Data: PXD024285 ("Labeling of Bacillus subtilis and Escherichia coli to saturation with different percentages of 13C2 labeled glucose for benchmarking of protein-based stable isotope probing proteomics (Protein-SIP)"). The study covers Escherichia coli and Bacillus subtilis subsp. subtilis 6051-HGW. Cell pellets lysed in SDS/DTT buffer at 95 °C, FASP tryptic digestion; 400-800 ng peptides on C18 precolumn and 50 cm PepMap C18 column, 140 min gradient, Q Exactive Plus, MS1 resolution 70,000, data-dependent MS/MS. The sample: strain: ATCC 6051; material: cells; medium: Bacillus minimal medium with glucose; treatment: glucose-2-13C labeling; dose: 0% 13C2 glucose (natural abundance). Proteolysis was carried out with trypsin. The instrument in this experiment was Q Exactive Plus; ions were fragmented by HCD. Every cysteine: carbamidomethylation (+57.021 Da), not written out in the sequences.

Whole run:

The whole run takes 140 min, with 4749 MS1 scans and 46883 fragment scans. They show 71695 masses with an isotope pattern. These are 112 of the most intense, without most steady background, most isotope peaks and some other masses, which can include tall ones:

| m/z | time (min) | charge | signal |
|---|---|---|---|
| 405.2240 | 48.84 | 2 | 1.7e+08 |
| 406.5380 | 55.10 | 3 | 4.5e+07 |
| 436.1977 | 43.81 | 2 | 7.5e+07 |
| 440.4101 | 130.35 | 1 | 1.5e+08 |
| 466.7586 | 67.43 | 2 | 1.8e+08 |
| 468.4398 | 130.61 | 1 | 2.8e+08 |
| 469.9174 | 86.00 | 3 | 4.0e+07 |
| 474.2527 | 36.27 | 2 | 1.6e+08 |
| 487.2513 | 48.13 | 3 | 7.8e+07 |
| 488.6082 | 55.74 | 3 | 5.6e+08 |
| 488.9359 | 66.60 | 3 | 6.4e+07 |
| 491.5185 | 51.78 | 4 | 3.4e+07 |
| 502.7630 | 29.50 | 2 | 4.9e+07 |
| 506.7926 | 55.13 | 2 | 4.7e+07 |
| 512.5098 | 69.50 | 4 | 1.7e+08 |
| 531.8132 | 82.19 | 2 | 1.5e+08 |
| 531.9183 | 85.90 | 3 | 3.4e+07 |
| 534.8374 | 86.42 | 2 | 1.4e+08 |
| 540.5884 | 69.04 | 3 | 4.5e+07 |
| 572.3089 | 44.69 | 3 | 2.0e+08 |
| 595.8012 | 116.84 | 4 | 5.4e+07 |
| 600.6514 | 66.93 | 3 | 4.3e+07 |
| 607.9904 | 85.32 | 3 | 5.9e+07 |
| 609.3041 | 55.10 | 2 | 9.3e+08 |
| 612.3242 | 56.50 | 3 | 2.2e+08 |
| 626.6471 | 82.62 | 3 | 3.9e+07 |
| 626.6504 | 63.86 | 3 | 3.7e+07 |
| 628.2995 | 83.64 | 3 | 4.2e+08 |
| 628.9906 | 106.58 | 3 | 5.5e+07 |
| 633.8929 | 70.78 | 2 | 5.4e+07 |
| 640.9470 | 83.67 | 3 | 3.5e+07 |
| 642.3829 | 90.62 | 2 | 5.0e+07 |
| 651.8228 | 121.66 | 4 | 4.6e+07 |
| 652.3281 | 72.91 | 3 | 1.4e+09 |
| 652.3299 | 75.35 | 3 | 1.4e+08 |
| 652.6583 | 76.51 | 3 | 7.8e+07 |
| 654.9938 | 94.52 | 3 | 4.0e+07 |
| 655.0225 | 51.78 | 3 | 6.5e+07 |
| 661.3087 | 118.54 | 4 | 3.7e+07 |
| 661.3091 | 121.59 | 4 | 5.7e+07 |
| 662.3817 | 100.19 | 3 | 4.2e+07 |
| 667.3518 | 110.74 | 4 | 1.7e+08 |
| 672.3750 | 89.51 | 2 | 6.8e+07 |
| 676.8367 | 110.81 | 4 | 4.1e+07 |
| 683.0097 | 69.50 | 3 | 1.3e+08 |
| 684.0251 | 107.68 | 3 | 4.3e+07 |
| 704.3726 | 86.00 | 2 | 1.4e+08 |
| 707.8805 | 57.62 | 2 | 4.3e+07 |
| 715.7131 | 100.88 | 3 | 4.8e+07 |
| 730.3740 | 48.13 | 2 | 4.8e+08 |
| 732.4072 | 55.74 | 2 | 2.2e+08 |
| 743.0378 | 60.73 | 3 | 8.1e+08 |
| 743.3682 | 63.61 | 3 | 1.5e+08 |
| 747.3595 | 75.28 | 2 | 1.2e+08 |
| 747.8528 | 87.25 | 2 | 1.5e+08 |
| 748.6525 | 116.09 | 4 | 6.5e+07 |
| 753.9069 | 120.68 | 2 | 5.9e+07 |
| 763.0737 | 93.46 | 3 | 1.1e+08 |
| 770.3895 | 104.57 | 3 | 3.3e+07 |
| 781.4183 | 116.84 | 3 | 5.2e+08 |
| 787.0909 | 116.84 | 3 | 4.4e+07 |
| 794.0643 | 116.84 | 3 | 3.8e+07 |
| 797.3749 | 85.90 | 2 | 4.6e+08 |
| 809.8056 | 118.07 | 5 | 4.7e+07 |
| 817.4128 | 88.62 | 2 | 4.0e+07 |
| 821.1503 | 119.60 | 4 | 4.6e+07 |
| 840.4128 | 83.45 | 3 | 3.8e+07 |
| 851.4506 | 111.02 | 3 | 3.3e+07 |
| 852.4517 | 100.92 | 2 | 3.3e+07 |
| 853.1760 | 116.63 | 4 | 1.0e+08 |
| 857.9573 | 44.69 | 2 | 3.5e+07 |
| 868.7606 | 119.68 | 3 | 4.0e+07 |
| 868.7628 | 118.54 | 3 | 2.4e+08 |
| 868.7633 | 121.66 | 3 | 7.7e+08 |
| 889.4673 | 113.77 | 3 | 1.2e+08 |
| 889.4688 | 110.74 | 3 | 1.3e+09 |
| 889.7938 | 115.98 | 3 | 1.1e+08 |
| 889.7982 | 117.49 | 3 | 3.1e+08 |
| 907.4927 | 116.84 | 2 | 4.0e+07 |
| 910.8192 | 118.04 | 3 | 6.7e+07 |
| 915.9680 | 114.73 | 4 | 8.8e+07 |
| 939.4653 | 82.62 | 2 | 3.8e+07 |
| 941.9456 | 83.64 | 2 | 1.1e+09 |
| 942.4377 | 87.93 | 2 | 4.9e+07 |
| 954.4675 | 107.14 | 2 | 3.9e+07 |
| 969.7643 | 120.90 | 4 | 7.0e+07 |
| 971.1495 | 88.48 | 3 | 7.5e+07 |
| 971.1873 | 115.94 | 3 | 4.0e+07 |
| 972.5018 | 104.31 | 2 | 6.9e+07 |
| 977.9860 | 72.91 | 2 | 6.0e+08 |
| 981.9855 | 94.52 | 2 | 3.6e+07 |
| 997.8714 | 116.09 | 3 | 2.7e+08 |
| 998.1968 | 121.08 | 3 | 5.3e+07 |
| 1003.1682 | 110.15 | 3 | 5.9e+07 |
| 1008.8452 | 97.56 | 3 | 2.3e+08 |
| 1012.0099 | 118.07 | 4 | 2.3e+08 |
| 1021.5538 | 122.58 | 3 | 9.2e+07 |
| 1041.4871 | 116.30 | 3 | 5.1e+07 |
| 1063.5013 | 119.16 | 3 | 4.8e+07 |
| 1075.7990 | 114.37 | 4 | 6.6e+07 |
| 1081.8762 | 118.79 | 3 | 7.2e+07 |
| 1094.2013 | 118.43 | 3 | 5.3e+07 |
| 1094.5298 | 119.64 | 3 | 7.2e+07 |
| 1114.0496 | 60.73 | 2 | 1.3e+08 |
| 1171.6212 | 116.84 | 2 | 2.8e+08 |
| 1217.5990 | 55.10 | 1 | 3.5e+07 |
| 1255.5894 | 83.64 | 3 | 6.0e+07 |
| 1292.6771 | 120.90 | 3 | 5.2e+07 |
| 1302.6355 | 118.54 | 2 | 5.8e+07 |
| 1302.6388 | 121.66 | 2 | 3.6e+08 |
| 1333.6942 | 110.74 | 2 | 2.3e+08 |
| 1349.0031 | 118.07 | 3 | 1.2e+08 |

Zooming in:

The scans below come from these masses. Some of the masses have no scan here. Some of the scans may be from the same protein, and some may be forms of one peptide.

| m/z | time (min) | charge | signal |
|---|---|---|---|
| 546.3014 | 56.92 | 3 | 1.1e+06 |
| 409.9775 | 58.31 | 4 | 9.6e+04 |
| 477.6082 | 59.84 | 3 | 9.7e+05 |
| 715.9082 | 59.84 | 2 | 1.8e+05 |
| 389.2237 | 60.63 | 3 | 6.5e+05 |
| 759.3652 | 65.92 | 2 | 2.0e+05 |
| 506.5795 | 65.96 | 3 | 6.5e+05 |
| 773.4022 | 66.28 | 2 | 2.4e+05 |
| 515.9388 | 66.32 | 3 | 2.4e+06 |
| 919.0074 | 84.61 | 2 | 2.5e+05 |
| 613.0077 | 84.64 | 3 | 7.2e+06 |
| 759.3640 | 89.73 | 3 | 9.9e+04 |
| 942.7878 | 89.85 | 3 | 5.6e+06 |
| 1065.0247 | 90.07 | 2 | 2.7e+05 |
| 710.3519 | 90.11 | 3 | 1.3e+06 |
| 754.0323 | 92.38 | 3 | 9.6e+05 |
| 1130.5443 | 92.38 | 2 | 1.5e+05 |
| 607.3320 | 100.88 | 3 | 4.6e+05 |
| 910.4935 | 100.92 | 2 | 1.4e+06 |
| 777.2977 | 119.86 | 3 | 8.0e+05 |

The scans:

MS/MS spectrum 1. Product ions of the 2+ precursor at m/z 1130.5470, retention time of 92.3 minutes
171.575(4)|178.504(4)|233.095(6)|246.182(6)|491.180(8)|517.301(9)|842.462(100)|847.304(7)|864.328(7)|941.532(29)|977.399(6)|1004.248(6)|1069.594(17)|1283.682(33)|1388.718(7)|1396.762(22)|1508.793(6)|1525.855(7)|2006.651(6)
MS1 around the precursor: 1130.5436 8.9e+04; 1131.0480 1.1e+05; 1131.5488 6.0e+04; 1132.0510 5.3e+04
Peptide candidates:
#1 MTEEMNQIDVQVPEVGDVVK (probable)
Marked peaks: {"b2": 233.10, "y2": 246.18, "b4": 491.18, "y5": 517.30, "y8": 842.46, "b7-NH3": 847.30, "b7": 864.33, "y9": 941.53, "b8": 977.40, "y10": 1069.59, "y12": 1283.68, "y13": 1396.76}

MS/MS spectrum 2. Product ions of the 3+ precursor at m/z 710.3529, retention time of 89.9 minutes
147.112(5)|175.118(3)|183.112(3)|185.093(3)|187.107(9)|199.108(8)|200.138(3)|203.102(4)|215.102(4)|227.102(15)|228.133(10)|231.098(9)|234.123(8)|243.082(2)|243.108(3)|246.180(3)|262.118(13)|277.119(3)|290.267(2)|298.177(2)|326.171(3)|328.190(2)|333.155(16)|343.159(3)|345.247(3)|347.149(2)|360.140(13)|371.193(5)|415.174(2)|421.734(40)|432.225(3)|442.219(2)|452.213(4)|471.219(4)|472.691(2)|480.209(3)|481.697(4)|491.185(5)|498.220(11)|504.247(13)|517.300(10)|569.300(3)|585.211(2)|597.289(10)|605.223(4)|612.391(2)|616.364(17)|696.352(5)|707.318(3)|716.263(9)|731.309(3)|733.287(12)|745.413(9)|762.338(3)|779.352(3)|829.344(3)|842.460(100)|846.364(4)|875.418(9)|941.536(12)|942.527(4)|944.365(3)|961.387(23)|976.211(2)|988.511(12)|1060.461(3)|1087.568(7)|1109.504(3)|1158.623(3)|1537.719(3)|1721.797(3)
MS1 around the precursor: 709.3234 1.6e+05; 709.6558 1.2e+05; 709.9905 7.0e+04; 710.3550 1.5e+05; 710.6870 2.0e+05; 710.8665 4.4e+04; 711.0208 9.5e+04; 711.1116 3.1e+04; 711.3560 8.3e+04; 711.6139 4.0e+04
Against scan 1, the neutral mass is about 131.04 Da lighter. Recurring here: scan 1's y2, y5, y8 and y9. Moved by the same mass: scan 1's b4 to 360.14 (b3 here), b7 to 733.29 (b6 here), b8 to 846.36 (b7 here).
Peptide candidates:
#1 TEEMNQIDVQVPEVGDVVK (secure)
Marked peaks: {"y1": 147.11, "internal DV-CO": 187.11, "internal PE-CO": 199.11, "internal VQ-CO": 200.14, "a2": 203.10, "internal DV": 215.10, "internal PE": 227.10, "internal VQ": 228.13, "b2": 231.10, "internal NQ": 243.11, "y2": 246.18, "internal VPE": 326.17, "internal DVQ": 343.16, "y3": 345.25, "b3": 360.14, "internal VGDV": 371.19, "y8²⁺": 421.73, "internal NQID": 471.22, "b4": 491.19, "internal PEVGD": 498.22, "y5": 517.30, "internal PEVGDV": 597.29, "b5": 605.22, "y6": 616.36, "b6-NH3": 716.26, "b6": 733.29, "y7": 745.41, "b7-NH3": 829.34, "y8": 842.46, "b7": 846.36, "y9": 941.54, "b8-NH3": 944.37, "b8": 961.39, "b9": 1060.46}

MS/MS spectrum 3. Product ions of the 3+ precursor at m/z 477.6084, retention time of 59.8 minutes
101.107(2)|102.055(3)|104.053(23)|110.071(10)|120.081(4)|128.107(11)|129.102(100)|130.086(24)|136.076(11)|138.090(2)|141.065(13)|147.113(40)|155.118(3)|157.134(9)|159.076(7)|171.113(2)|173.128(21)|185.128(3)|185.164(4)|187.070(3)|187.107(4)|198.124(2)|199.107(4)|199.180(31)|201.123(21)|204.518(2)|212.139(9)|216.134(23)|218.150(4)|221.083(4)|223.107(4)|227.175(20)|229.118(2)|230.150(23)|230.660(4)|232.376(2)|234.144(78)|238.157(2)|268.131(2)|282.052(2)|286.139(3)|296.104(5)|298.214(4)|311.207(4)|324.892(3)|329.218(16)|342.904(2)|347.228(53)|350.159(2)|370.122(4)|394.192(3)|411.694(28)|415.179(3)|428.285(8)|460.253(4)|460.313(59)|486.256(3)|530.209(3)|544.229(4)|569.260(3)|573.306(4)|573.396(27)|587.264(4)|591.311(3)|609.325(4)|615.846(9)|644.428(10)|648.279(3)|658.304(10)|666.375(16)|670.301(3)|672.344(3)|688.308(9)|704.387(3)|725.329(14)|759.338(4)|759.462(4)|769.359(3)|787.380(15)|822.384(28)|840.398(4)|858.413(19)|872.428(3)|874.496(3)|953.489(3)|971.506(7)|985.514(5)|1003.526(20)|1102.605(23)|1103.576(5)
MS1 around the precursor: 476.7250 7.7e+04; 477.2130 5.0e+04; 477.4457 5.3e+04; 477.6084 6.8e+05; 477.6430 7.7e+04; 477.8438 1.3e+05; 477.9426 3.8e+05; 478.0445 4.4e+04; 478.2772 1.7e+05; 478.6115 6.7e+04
Peptide candidates:
#1 VTKVEDDALILSK (secure)
Marked peaks: {"imm. K": 101.11, "imm. E": 102.06, "y1-H2O": 129.10, "y1-NH3": 130.09, "y1": 147.11, "internal AL-CO": 157.13, "internal DA-CO": 159.08, "a2": 173.13, "internal AL": 185.13, "internal DA": 187.07, "internal LI-CO": 199.18, "b2": 201.12, "internal TK-H2O": 212.14, "y2-H2O": 216.13, "internal LI": 227.18, "internal VE": 229.12, "internal TK": 230.15, "y4²⁺": 230.66, "y2": 234.14, "internal ALI": 298.21, "b3-H2O": 311.21, "b3": 329.22, "y3": 347.23, "b7²⁺": 394.19, "internal DDAL": 415.18, "b4": 428.29, "y4": 460.31, "b9²⁺": 486.26, "y5": 573.40, "y11²⁺": 615.85, "y6": 644.43, "y12²⁺": 666.38, "y7": 759.46, "b7-H2O": 769.36, "b7": 787.38, "b8-H2O": 840.40, "b8": 858.41, "y8": 874.50, "b9-H2O": 953.49, "b9": 971.51, "y9-H2O": 985.51, "y9": 1003.53, "y10": 1102.61}

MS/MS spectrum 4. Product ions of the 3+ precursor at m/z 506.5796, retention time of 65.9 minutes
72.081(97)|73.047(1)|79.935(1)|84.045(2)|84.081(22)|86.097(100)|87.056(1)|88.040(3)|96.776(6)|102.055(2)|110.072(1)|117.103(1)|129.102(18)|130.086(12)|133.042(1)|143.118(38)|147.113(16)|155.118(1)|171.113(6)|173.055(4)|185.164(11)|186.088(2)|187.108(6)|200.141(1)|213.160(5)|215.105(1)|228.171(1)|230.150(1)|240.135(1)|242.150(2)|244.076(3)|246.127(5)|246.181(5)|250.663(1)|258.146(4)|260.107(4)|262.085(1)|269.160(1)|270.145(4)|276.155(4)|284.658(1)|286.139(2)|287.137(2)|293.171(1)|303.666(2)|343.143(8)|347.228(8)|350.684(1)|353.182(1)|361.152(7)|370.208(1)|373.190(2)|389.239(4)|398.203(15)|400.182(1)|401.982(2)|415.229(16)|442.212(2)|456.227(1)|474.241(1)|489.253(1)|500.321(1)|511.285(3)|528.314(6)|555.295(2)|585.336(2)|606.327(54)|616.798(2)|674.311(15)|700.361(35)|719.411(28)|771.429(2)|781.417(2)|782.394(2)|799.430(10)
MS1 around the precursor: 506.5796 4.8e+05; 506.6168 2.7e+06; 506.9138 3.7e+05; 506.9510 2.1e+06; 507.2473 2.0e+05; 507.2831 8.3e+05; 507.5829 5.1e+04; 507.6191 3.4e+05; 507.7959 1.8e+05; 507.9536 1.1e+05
Peptide candidates:
#1 AVDADRAWEDLEK (probable)
Marked peaks: {"imm. V": 72.08, "imm. E-H2O": 84.05, "imm. K-NH3": 84.08, "imm. L/I": 86.10, "imm. D": 88.04, "imm. E": 102.06, "y1-H2O": 129.10, "y1-NH3": 130.09, "a2": 143.12, "y1": 147.11, "b2": 171.11, "internal VD-CO": 187.11, "internal VD": 215.11, "a3": 258.15, "y2": 276.16, "b3": 286.14, "y3": 389.24, "y10²⁺": 616.80, "y11²⁺": 674.31}
Probable second peptide in the scan: KTANIGDVIVCTVK, 3+, precursor 506.62. Ions: b2 230.15, y2 246.18, y3 347.23, b4 415.23, b5 528.31, b6 585.34, y5 606.33, b7 700.36, y6 719.41, b8 799.43

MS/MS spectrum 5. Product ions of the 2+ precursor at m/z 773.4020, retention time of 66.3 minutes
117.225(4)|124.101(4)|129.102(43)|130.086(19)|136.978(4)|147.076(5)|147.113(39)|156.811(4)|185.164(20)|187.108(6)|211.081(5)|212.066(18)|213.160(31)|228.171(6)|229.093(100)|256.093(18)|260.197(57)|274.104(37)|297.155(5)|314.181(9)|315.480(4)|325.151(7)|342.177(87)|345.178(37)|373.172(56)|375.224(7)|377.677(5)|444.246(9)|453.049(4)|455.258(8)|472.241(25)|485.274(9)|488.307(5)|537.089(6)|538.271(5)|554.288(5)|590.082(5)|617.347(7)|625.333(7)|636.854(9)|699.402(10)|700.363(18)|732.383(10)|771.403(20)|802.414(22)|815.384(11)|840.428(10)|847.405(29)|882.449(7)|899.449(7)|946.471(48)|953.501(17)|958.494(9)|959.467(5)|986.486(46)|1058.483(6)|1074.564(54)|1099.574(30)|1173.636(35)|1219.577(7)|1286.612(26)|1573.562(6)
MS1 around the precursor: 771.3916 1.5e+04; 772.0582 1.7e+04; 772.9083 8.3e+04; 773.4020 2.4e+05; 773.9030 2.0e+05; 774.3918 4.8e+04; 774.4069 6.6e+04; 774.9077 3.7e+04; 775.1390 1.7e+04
Peptide candidates:
#1 ASDVVKVDDELDLK (secure)
Marked peaks: {"y1-H2O": 129.10, "y1-NH3": 130.09, "y1": 147.11, "internal VK": 228.17, "b3-H2O": 256.09, "y2": 260.20, "b3": 274.10, "a4": 345.18, "b4": 373.17, "y3": 375.22, "a5": 444.25, "b5": 472.24, "y4": 488.31, "y5": 617.35, "y11²⁺": 636.85, "b7": 699.40, "y6": 732.38, "y7": 847.41, "y8": 946.47, "y9": 1074.56, "y10": 1173.64, "b12": 1286.61}

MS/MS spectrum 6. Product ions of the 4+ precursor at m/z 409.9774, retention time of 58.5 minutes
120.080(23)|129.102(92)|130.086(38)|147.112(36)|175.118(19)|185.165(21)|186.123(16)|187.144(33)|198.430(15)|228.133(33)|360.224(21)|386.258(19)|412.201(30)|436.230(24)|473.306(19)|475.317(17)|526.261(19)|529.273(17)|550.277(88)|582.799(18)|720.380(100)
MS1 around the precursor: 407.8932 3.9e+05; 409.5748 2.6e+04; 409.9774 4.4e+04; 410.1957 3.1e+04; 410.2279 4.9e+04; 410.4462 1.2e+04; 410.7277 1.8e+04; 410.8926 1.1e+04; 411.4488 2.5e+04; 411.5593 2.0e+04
Peptide candidates:
#1 VEDKHVDVEIINVK (uncertain)
#2 VEDKHVDVEILNVK (uncertain)
Leucine and isoleucine cannot be told apart here.
Marked peaks, assuming the first: {"y1-H2O": 129.10, "y1-NH3": 130.09, "y1": 147.11, "y3": 360.22, "b7²⁺": 412.20, "y4": 473.31, "b9²⁺": 526.26, "b10²⁺": 582.80}

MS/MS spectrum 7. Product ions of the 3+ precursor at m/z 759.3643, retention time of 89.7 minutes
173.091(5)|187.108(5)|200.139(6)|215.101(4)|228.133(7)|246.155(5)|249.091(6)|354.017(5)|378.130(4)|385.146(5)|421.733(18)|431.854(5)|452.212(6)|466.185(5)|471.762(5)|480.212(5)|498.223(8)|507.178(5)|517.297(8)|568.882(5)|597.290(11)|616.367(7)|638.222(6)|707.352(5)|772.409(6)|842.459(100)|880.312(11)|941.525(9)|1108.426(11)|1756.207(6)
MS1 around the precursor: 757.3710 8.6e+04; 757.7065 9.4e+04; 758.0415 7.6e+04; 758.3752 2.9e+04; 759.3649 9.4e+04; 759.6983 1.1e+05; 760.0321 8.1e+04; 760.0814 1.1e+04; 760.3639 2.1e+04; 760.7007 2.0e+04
Relative to scan 1, the neutral mass is about 15.99 Da heavier. Shared peaks include that scan's y5, y8 and y9. Shifted by that mass: that scan's b2 to 249.09, b4 to 507.18, b7 to 880.31.
Peptide candidates:
#1 M[Oxidation]TEEMNQIDVQVPEVGDVVK (secure)
Marked peaks: {"internal DV-CO": 187.11, "internal VQ-CO": 200.14, "internal DV": 215.10, "internal VQ": 228.13, "b2": 249.09, "b3": 378.13, "y8²⁺": 421.73, "b4": 507.18, "y5": 517.30, "internal PEVGDV": 597.29, "y6": 616.37, "b5": 638.22, "y8": 842.46, "b7": 880.31, "y9": 941.53, "b9": 1108.43}

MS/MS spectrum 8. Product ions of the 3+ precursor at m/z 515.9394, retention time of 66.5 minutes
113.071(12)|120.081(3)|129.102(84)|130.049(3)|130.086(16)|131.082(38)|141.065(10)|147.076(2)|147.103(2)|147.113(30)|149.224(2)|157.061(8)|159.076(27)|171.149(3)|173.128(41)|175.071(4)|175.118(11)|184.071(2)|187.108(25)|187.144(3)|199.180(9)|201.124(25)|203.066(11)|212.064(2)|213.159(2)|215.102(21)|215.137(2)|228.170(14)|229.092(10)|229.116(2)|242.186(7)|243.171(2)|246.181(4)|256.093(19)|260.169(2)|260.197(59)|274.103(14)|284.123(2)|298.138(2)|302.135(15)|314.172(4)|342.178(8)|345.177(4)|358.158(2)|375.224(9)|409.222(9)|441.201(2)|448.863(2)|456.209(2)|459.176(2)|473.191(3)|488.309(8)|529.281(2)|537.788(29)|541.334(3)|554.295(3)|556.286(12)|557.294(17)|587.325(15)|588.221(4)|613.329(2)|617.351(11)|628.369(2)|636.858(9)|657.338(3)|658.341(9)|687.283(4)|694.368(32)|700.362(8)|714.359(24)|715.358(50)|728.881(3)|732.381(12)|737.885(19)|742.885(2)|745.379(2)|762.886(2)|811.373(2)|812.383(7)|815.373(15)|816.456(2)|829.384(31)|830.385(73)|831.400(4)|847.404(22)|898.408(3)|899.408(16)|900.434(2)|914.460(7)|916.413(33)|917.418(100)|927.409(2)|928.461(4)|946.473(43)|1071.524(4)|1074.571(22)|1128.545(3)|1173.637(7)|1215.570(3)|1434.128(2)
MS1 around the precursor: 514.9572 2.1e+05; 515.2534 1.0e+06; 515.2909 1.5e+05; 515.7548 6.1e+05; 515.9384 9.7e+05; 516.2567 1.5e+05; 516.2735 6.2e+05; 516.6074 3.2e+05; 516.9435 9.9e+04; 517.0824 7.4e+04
Same neutral mass as scan 5, in a different charge state and at about the same time. The peaks in common include that scan's y4, y5, y6, y7, y8, y9, y10 and y11²⁺.
Peptide candidates:
#1 ASDVVKVDDELDLK (secure)
Marked peaks: {"y1-H2O": 129.10, "y1-NH3": 130.09, "a2": 131.08, "b2-H2O": 141.07, "y1": 147.11, "b2": 159.08, "internal SD-CO": 175.07, "internal DV-CO": 187.11, "internal SD": 203.07, "internal DV": 215.10, "internal VK": 228.17, "y2-H2O": 242.19, "y2-NH3": 243.17, "b3-H2O": 256.09, "y2": 260.20, "b3": 274.10, "internal SDV-H2O": 284.12, "internal SDV": 302.14, "internal DVV": 314.17, "internal DEL": 358.16, "y3": 375.22, "internal VDDE": 459.18, "internal DDEL": 473.19, "y4": 488.31, "y9-NH3²⁺": 529.28, "y9²⁺": 537.79, "y10²⁺": 587.33, "y5": 617.35, "y11²⁺": 636.86, "y12²⁺": 694.37, "y6-NH3": 715.36, "y13-H2O²⁺": 728.88, "y6": 732.38, "y13²⁺": 737.89, "y7-NH3": 830.39, "y7": 847.40, "y8-H2O": 928.46, "y8": 946.47, "y9": 1074.57, "y10": 1173.64}
Probable second peptide in the scan: ISDGTFSFR, 2+, precursor 515.25. Ions: y1 175.12, b2 201.12, y3 409.22, y4 556.29, y5 657.34, y6 714.36, y7 829.38, y8 916.41

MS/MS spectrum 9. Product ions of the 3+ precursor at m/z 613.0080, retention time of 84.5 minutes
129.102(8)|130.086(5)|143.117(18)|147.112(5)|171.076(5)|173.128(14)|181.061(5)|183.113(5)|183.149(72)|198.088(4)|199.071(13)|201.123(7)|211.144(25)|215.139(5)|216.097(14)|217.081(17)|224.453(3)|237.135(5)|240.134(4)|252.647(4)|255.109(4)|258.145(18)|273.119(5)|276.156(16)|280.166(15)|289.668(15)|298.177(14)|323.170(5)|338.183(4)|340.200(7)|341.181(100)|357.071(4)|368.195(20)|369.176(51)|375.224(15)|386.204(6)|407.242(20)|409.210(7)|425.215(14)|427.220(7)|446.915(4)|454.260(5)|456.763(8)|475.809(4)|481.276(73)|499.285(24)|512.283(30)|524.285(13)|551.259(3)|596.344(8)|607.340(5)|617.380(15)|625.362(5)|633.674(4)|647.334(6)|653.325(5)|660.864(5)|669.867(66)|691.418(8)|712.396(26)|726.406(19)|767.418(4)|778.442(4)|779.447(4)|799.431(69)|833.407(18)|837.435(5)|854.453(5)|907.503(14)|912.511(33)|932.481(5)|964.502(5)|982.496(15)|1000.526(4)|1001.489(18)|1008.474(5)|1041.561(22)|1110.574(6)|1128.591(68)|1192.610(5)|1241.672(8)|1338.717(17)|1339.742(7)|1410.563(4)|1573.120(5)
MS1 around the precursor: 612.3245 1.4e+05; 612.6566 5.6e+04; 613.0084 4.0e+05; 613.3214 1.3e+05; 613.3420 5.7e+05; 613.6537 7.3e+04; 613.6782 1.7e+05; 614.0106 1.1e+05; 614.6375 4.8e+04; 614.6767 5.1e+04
Peptide candidates:
#1 QSGIIPISELSSLHVEK (secure)
Marked peaks: {"y1-H2O": 129.10, "y1-NH3": 130.09, "y1": 147.11, "internal IS-CO": 173.13, "internal IS-H2O": 183.11, "internal IP-CO": 183.15, "b2-H2O": 198.09, "b2-NH3": 199.07, "internal IS": 201.12, "internal IP": 211.14, "b2": 216.10, "internal SE": 217.08, "internal HV": 237.14, "b3-H2O": 255.11, "y2-H2O": 258.15, "b3": 273.12, "y2": 276.16, "internal PIS-H2O": 280.17, "internal PIS": 298.18, "internal SLH": 338.18, "b4-H2O": 368.20, "b4-NH3": 369.18, "y3": 375.22, "b4": 386.20, "internal SSLH": 425.22, "internal PISE": 427.22, "y8²⁺": 456.76, "b5-H2O": 481.28, "b5": 499.29, "y4": 512.28, "b6": 596.34, "prec-NH3³⁺": 607.34, "y5": 625.36, "y12-H2O²⁺": 660.86, "y12²⁺": 669.87, "b7-H2O": 691.42, "y6": 712.40, "y13²⁺": 726.41, "b8-H2O": 778.44, "y7": 799.43, "b16-NH3²⁺": 837.44, "y8": 912.51, "y9": 1041.56, "y10-H2O": 1110.57, "y10": 1128.59, "y11": 1241.67, "y12": 1338.72}

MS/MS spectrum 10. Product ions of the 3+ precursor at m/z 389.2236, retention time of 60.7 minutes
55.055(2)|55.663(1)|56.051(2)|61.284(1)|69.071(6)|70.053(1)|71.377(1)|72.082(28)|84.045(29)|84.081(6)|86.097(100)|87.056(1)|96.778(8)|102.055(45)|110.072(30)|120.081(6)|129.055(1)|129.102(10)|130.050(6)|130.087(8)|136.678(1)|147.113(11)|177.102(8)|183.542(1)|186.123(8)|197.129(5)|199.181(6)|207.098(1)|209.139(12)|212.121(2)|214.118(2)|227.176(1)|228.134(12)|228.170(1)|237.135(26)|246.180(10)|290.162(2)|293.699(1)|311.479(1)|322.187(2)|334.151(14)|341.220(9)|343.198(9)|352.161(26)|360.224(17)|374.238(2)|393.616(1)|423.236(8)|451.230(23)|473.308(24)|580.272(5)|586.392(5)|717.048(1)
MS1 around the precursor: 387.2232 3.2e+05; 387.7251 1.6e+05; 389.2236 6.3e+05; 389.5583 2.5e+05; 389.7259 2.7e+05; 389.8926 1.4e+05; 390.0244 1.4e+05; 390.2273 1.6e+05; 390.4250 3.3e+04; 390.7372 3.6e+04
Peptide candidates:
#1 HVDVEIINVK (uncertain)
#2 HVDVEILNVK (uncertain)
Leucine and isoleucine cannot be told apart here.
Marked peaks, assuming the first: {"imm. V": 72.08, "imm. E-H2O": 84.05, "imm. K-NH3": 84.08, "imm. L/I": 86.10, "imm. N": 87.06, "imm. E": 102.06, "imm. H": 110.07, "y1-H2O": 129.10, "y1-NH3": 130.09, "y1": 147.11, "internal NV-CO": 186.12, "internal II-CO": 199.18, "a2": 209.14, "internal NV": 214.12, "internal II": 227.18, "internal IN": 228.13, "y2-H2O": 228.17, "b2": 237.14, "y2": 246.18, "y5²⁺": 293.70, "b3-H2O": 334.15, "internal IIN": 341.22, "y3-NH3": 343.20, "b3": 352.16, "y3": 360.22, "a4": 423.24, "b4": 451.23, "y4": 473.31, "b5": 580.27, "y5": 586.39}

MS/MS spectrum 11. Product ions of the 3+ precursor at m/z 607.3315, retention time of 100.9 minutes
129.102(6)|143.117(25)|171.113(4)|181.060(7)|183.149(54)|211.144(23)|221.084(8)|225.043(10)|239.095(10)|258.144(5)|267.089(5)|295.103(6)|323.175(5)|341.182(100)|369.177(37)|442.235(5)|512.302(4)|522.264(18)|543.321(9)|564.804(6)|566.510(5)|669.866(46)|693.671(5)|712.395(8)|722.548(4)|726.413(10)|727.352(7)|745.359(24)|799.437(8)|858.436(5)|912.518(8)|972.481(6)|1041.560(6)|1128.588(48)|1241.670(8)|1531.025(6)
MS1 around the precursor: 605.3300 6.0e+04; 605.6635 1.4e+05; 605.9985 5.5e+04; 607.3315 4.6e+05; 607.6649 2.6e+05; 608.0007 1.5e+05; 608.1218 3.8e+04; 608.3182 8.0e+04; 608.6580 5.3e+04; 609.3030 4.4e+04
Relative to scan 9, the neutral mass is about 17.03 Da lighter. Shared peaks include scan 9's y6, y7, y8, y9, y10, y11, y12²⁺ and y13²⁺. Moved by the same mass: that scan's b4 to 369.18.
Peptide candidates:
#1 [Gln->pyro-Glu]-QSGIIPISELSSLHVEK (secure)
Marked peaks: {"y1-H2O": 129.10, "b2-H2O": 181.06, "y2-H2O": 258.14, "a4": 341.18, "b4": 369.18, "y10²⁺": 564.80, "y12²⁺": 669.87, "y6": 712.40, "y13²⁺": 726.41, "y7": 799.44, "y8": 912.52, "y9": 1041.56, "y10": 1128.59, "y11": 1241.67}

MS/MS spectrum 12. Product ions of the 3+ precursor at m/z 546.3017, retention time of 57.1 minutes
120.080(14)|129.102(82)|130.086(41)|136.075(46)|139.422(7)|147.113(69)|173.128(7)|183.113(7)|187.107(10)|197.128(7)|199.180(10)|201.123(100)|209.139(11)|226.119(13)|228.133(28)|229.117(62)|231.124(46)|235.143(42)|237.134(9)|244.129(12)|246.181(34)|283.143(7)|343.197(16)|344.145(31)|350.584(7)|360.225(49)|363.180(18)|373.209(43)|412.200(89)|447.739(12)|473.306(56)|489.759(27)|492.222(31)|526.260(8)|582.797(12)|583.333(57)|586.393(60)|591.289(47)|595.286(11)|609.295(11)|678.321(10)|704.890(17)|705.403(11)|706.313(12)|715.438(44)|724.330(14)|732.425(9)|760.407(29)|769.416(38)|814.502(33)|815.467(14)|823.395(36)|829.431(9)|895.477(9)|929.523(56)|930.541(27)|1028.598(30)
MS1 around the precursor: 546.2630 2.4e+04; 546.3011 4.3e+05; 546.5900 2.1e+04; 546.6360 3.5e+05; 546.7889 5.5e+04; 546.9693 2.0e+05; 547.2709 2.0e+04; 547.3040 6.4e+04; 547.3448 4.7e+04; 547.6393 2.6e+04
Peptide candidates:
#1 VEDKHVDVEIINVK (uncertain)
#2 VEDKHVDVEILNVK (uncertain)
Leucine and isoleucine cannot be told apart here.
Marked peaks, assuming the first: {"y1-H2O": 129.10, "y1-NH3": 130.09, "y1": 147.11, "a2": 201.12, "internal HV-CO": 209.14, "internal IN": 228.13, "b2": 229.12, "internal HV": 237.13, "internal DK": 244.13, "y2": 246.18, "y3-NH3": 343.20, "b3": 344.15, "y3": 360.23, "b7²⁺": 412.20, "y4": 473.31, "b9²⁺": 526.26, "b10²⁺": 582.80, "y10²⁺": 583.33, "y5": 586.39, "b5-H2O": 591.29, "b5": 609.30, "y12²⁺": 704.89, "y6": 715.44, "y13-H2O²⁺": 760.41, "y13²⁺": 769.42, "y7": 814.50, "b7": 823.40, "y8": 929.52, "y9": 1028.60}

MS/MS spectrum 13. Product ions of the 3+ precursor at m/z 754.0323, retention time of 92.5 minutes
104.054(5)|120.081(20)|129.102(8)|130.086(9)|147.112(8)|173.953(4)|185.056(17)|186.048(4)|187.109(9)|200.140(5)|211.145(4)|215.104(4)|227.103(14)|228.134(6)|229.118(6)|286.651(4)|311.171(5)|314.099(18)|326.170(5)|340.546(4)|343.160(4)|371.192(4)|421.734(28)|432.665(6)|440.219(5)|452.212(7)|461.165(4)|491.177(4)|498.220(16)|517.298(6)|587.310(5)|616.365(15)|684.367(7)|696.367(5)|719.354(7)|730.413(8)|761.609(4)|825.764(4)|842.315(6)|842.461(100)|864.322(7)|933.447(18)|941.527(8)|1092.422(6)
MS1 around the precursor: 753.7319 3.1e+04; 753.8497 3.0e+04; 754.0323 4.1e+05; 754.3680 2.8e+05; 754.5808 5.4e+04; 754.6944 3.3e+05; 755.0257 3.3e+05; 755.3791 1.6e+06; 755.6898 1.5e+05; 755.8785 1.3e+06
Same neutral mass as scan 1, at another charge and at about the same time. Recurring here: that scan's b4, b7, y5, y8 and y9.
Peptide candidates:
#1 MTEEMNQIDVQVPEVGDVVK (probable)
Marked peaks: {"imm. M": 104.05, "y1-H2O": 129.10, "y1-NH3": 130.09, "y1": 147.11, "internal DV-CO": 187.11, "internal VQ-CO": 200.14, "internal DV": 215.10, "internal PE": 227.10, "internal VQ": 228.13, "internal ID": 229.12, "internal VPE": 326.17, "internal DVQ": 343.16, "internal VGDV": 371.19, "y8²⁺": 421.73, "b4": 491.18, "internal PEVGD": 498.22, "y5": 517.30, "y6": 616.37, "y8": 842.46, "b7": 864.32, "y9": 941.53, "b9": 1092.42}

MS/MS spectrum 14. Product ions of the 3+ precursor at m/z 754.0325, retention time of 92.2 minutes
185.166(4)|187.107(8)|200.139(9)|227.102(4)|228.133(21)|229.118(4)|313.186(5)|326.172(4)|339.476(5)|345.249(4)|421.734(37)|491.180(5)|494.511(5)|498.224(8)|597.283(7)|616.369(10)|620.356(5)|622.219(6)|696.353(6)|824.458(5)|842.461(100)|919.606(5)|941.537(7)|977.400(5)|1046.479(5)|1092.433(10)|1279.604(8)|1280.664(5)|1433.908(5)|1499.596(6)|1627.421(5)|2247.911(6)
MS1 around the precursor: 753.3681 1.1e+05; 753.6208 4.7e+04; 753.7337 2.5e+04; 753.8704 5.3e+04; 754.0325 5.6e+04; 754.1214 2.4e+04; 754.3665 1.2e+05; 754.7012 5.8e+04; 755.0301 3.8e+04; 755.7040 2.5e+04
The same precursor as scan 13 and at about the same time. Shared peaks include that scan's b4, b9, y6, y8, y8²⁺ and y9.
Peptide candidates:
#1 MTEEMNQIDVQVPEVGDVVK (probable)
Marked peaks: {"internal VQ-CO": 200.14, "internal PE": 227.10, "internal VQ": 228.13, "internal ID": 229.12, "internal VPE": 326.17, "y3": 345.25, "y8²⁺": 421.73, "b4": 491.18, "internal PEVGDV": 597.28, "y6": 616.37, "b5": 622.22, "y8-H2O": 824.46, "y8": 842.46, "y9": 941.54, "b8": 977.40, "b9": 1092.43}

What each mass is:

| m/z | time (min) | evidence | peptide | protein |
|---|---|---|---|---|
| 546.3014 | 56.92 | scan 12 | VEDKHVDVEIINVK (I or L uncertain) | ypfD |
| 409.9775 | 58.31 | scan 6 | VEDKHVDVEIINVK (I or L uncertain) | ypfD |
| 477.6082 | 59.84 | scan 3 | VTKVEDDALILSK | ypfD |
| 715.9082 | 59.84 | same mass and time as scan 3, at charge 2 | VTKVEDDALILSK | ypfD |
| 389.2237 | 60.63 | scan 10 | HVDVEIINVK (I or L uncertain) | ypfD |
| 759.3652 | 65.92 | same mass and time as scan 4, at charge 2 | AVDADRAWEDLEK | ypfD |
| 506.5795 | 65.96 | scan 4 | AVDADRAWEDLEK | ypfD |
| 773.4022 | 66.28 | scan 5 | ASDVVKVDDELDLK | ypfD |
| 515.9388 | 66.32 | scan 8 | ASDVVKVDDELDLK | ypfD |
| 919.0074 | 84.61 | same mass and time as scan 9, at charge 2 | QSGIIPISELSSLHVEK | ypfD |
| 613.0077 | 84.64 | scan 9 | QSGIIPISELSSLHVEK | ypfD |
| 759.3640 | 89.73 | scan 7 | M[Oxidation]TEEMNQIDVQVPEVGDVVK | ypfD |
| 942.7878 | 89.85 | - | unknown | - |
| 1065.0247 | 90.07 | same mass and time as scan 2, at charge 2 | TEEMNQIDVQVPEVGDVVK | ypfD |
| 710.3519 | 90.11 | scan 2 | TEEMNQIDVQVPEVGDVVK | ypfD |
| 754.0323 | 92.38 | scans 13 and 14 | MTEEMNQIDVQVPEVGDVVK | ypfD |
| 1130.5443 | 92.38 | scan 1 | MTEEMNQIDVQVPEVGDVVK | ypfD |
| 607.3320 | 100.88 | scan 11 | [Gln->pyro-Glu]-QSGIIPISELSSLHVEK | ypfD |
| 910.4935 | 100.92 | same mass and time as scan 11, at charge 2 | [Gln->pyro-Glu]-QSGIIPISELSSLHVEK | ypfD |
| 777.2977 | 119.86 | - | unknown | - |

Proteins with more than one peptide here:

- Scans 1, 2, 3, 4, 5, 6, 7, 8, 9, 10, 11, 12, 13 and 14: 8 peptides of Small ribosomal subunit protein bS1 homolog (ypfD, P38494). These scans cover residues 1-20, 26-83 and 85-97 of its 382 residues.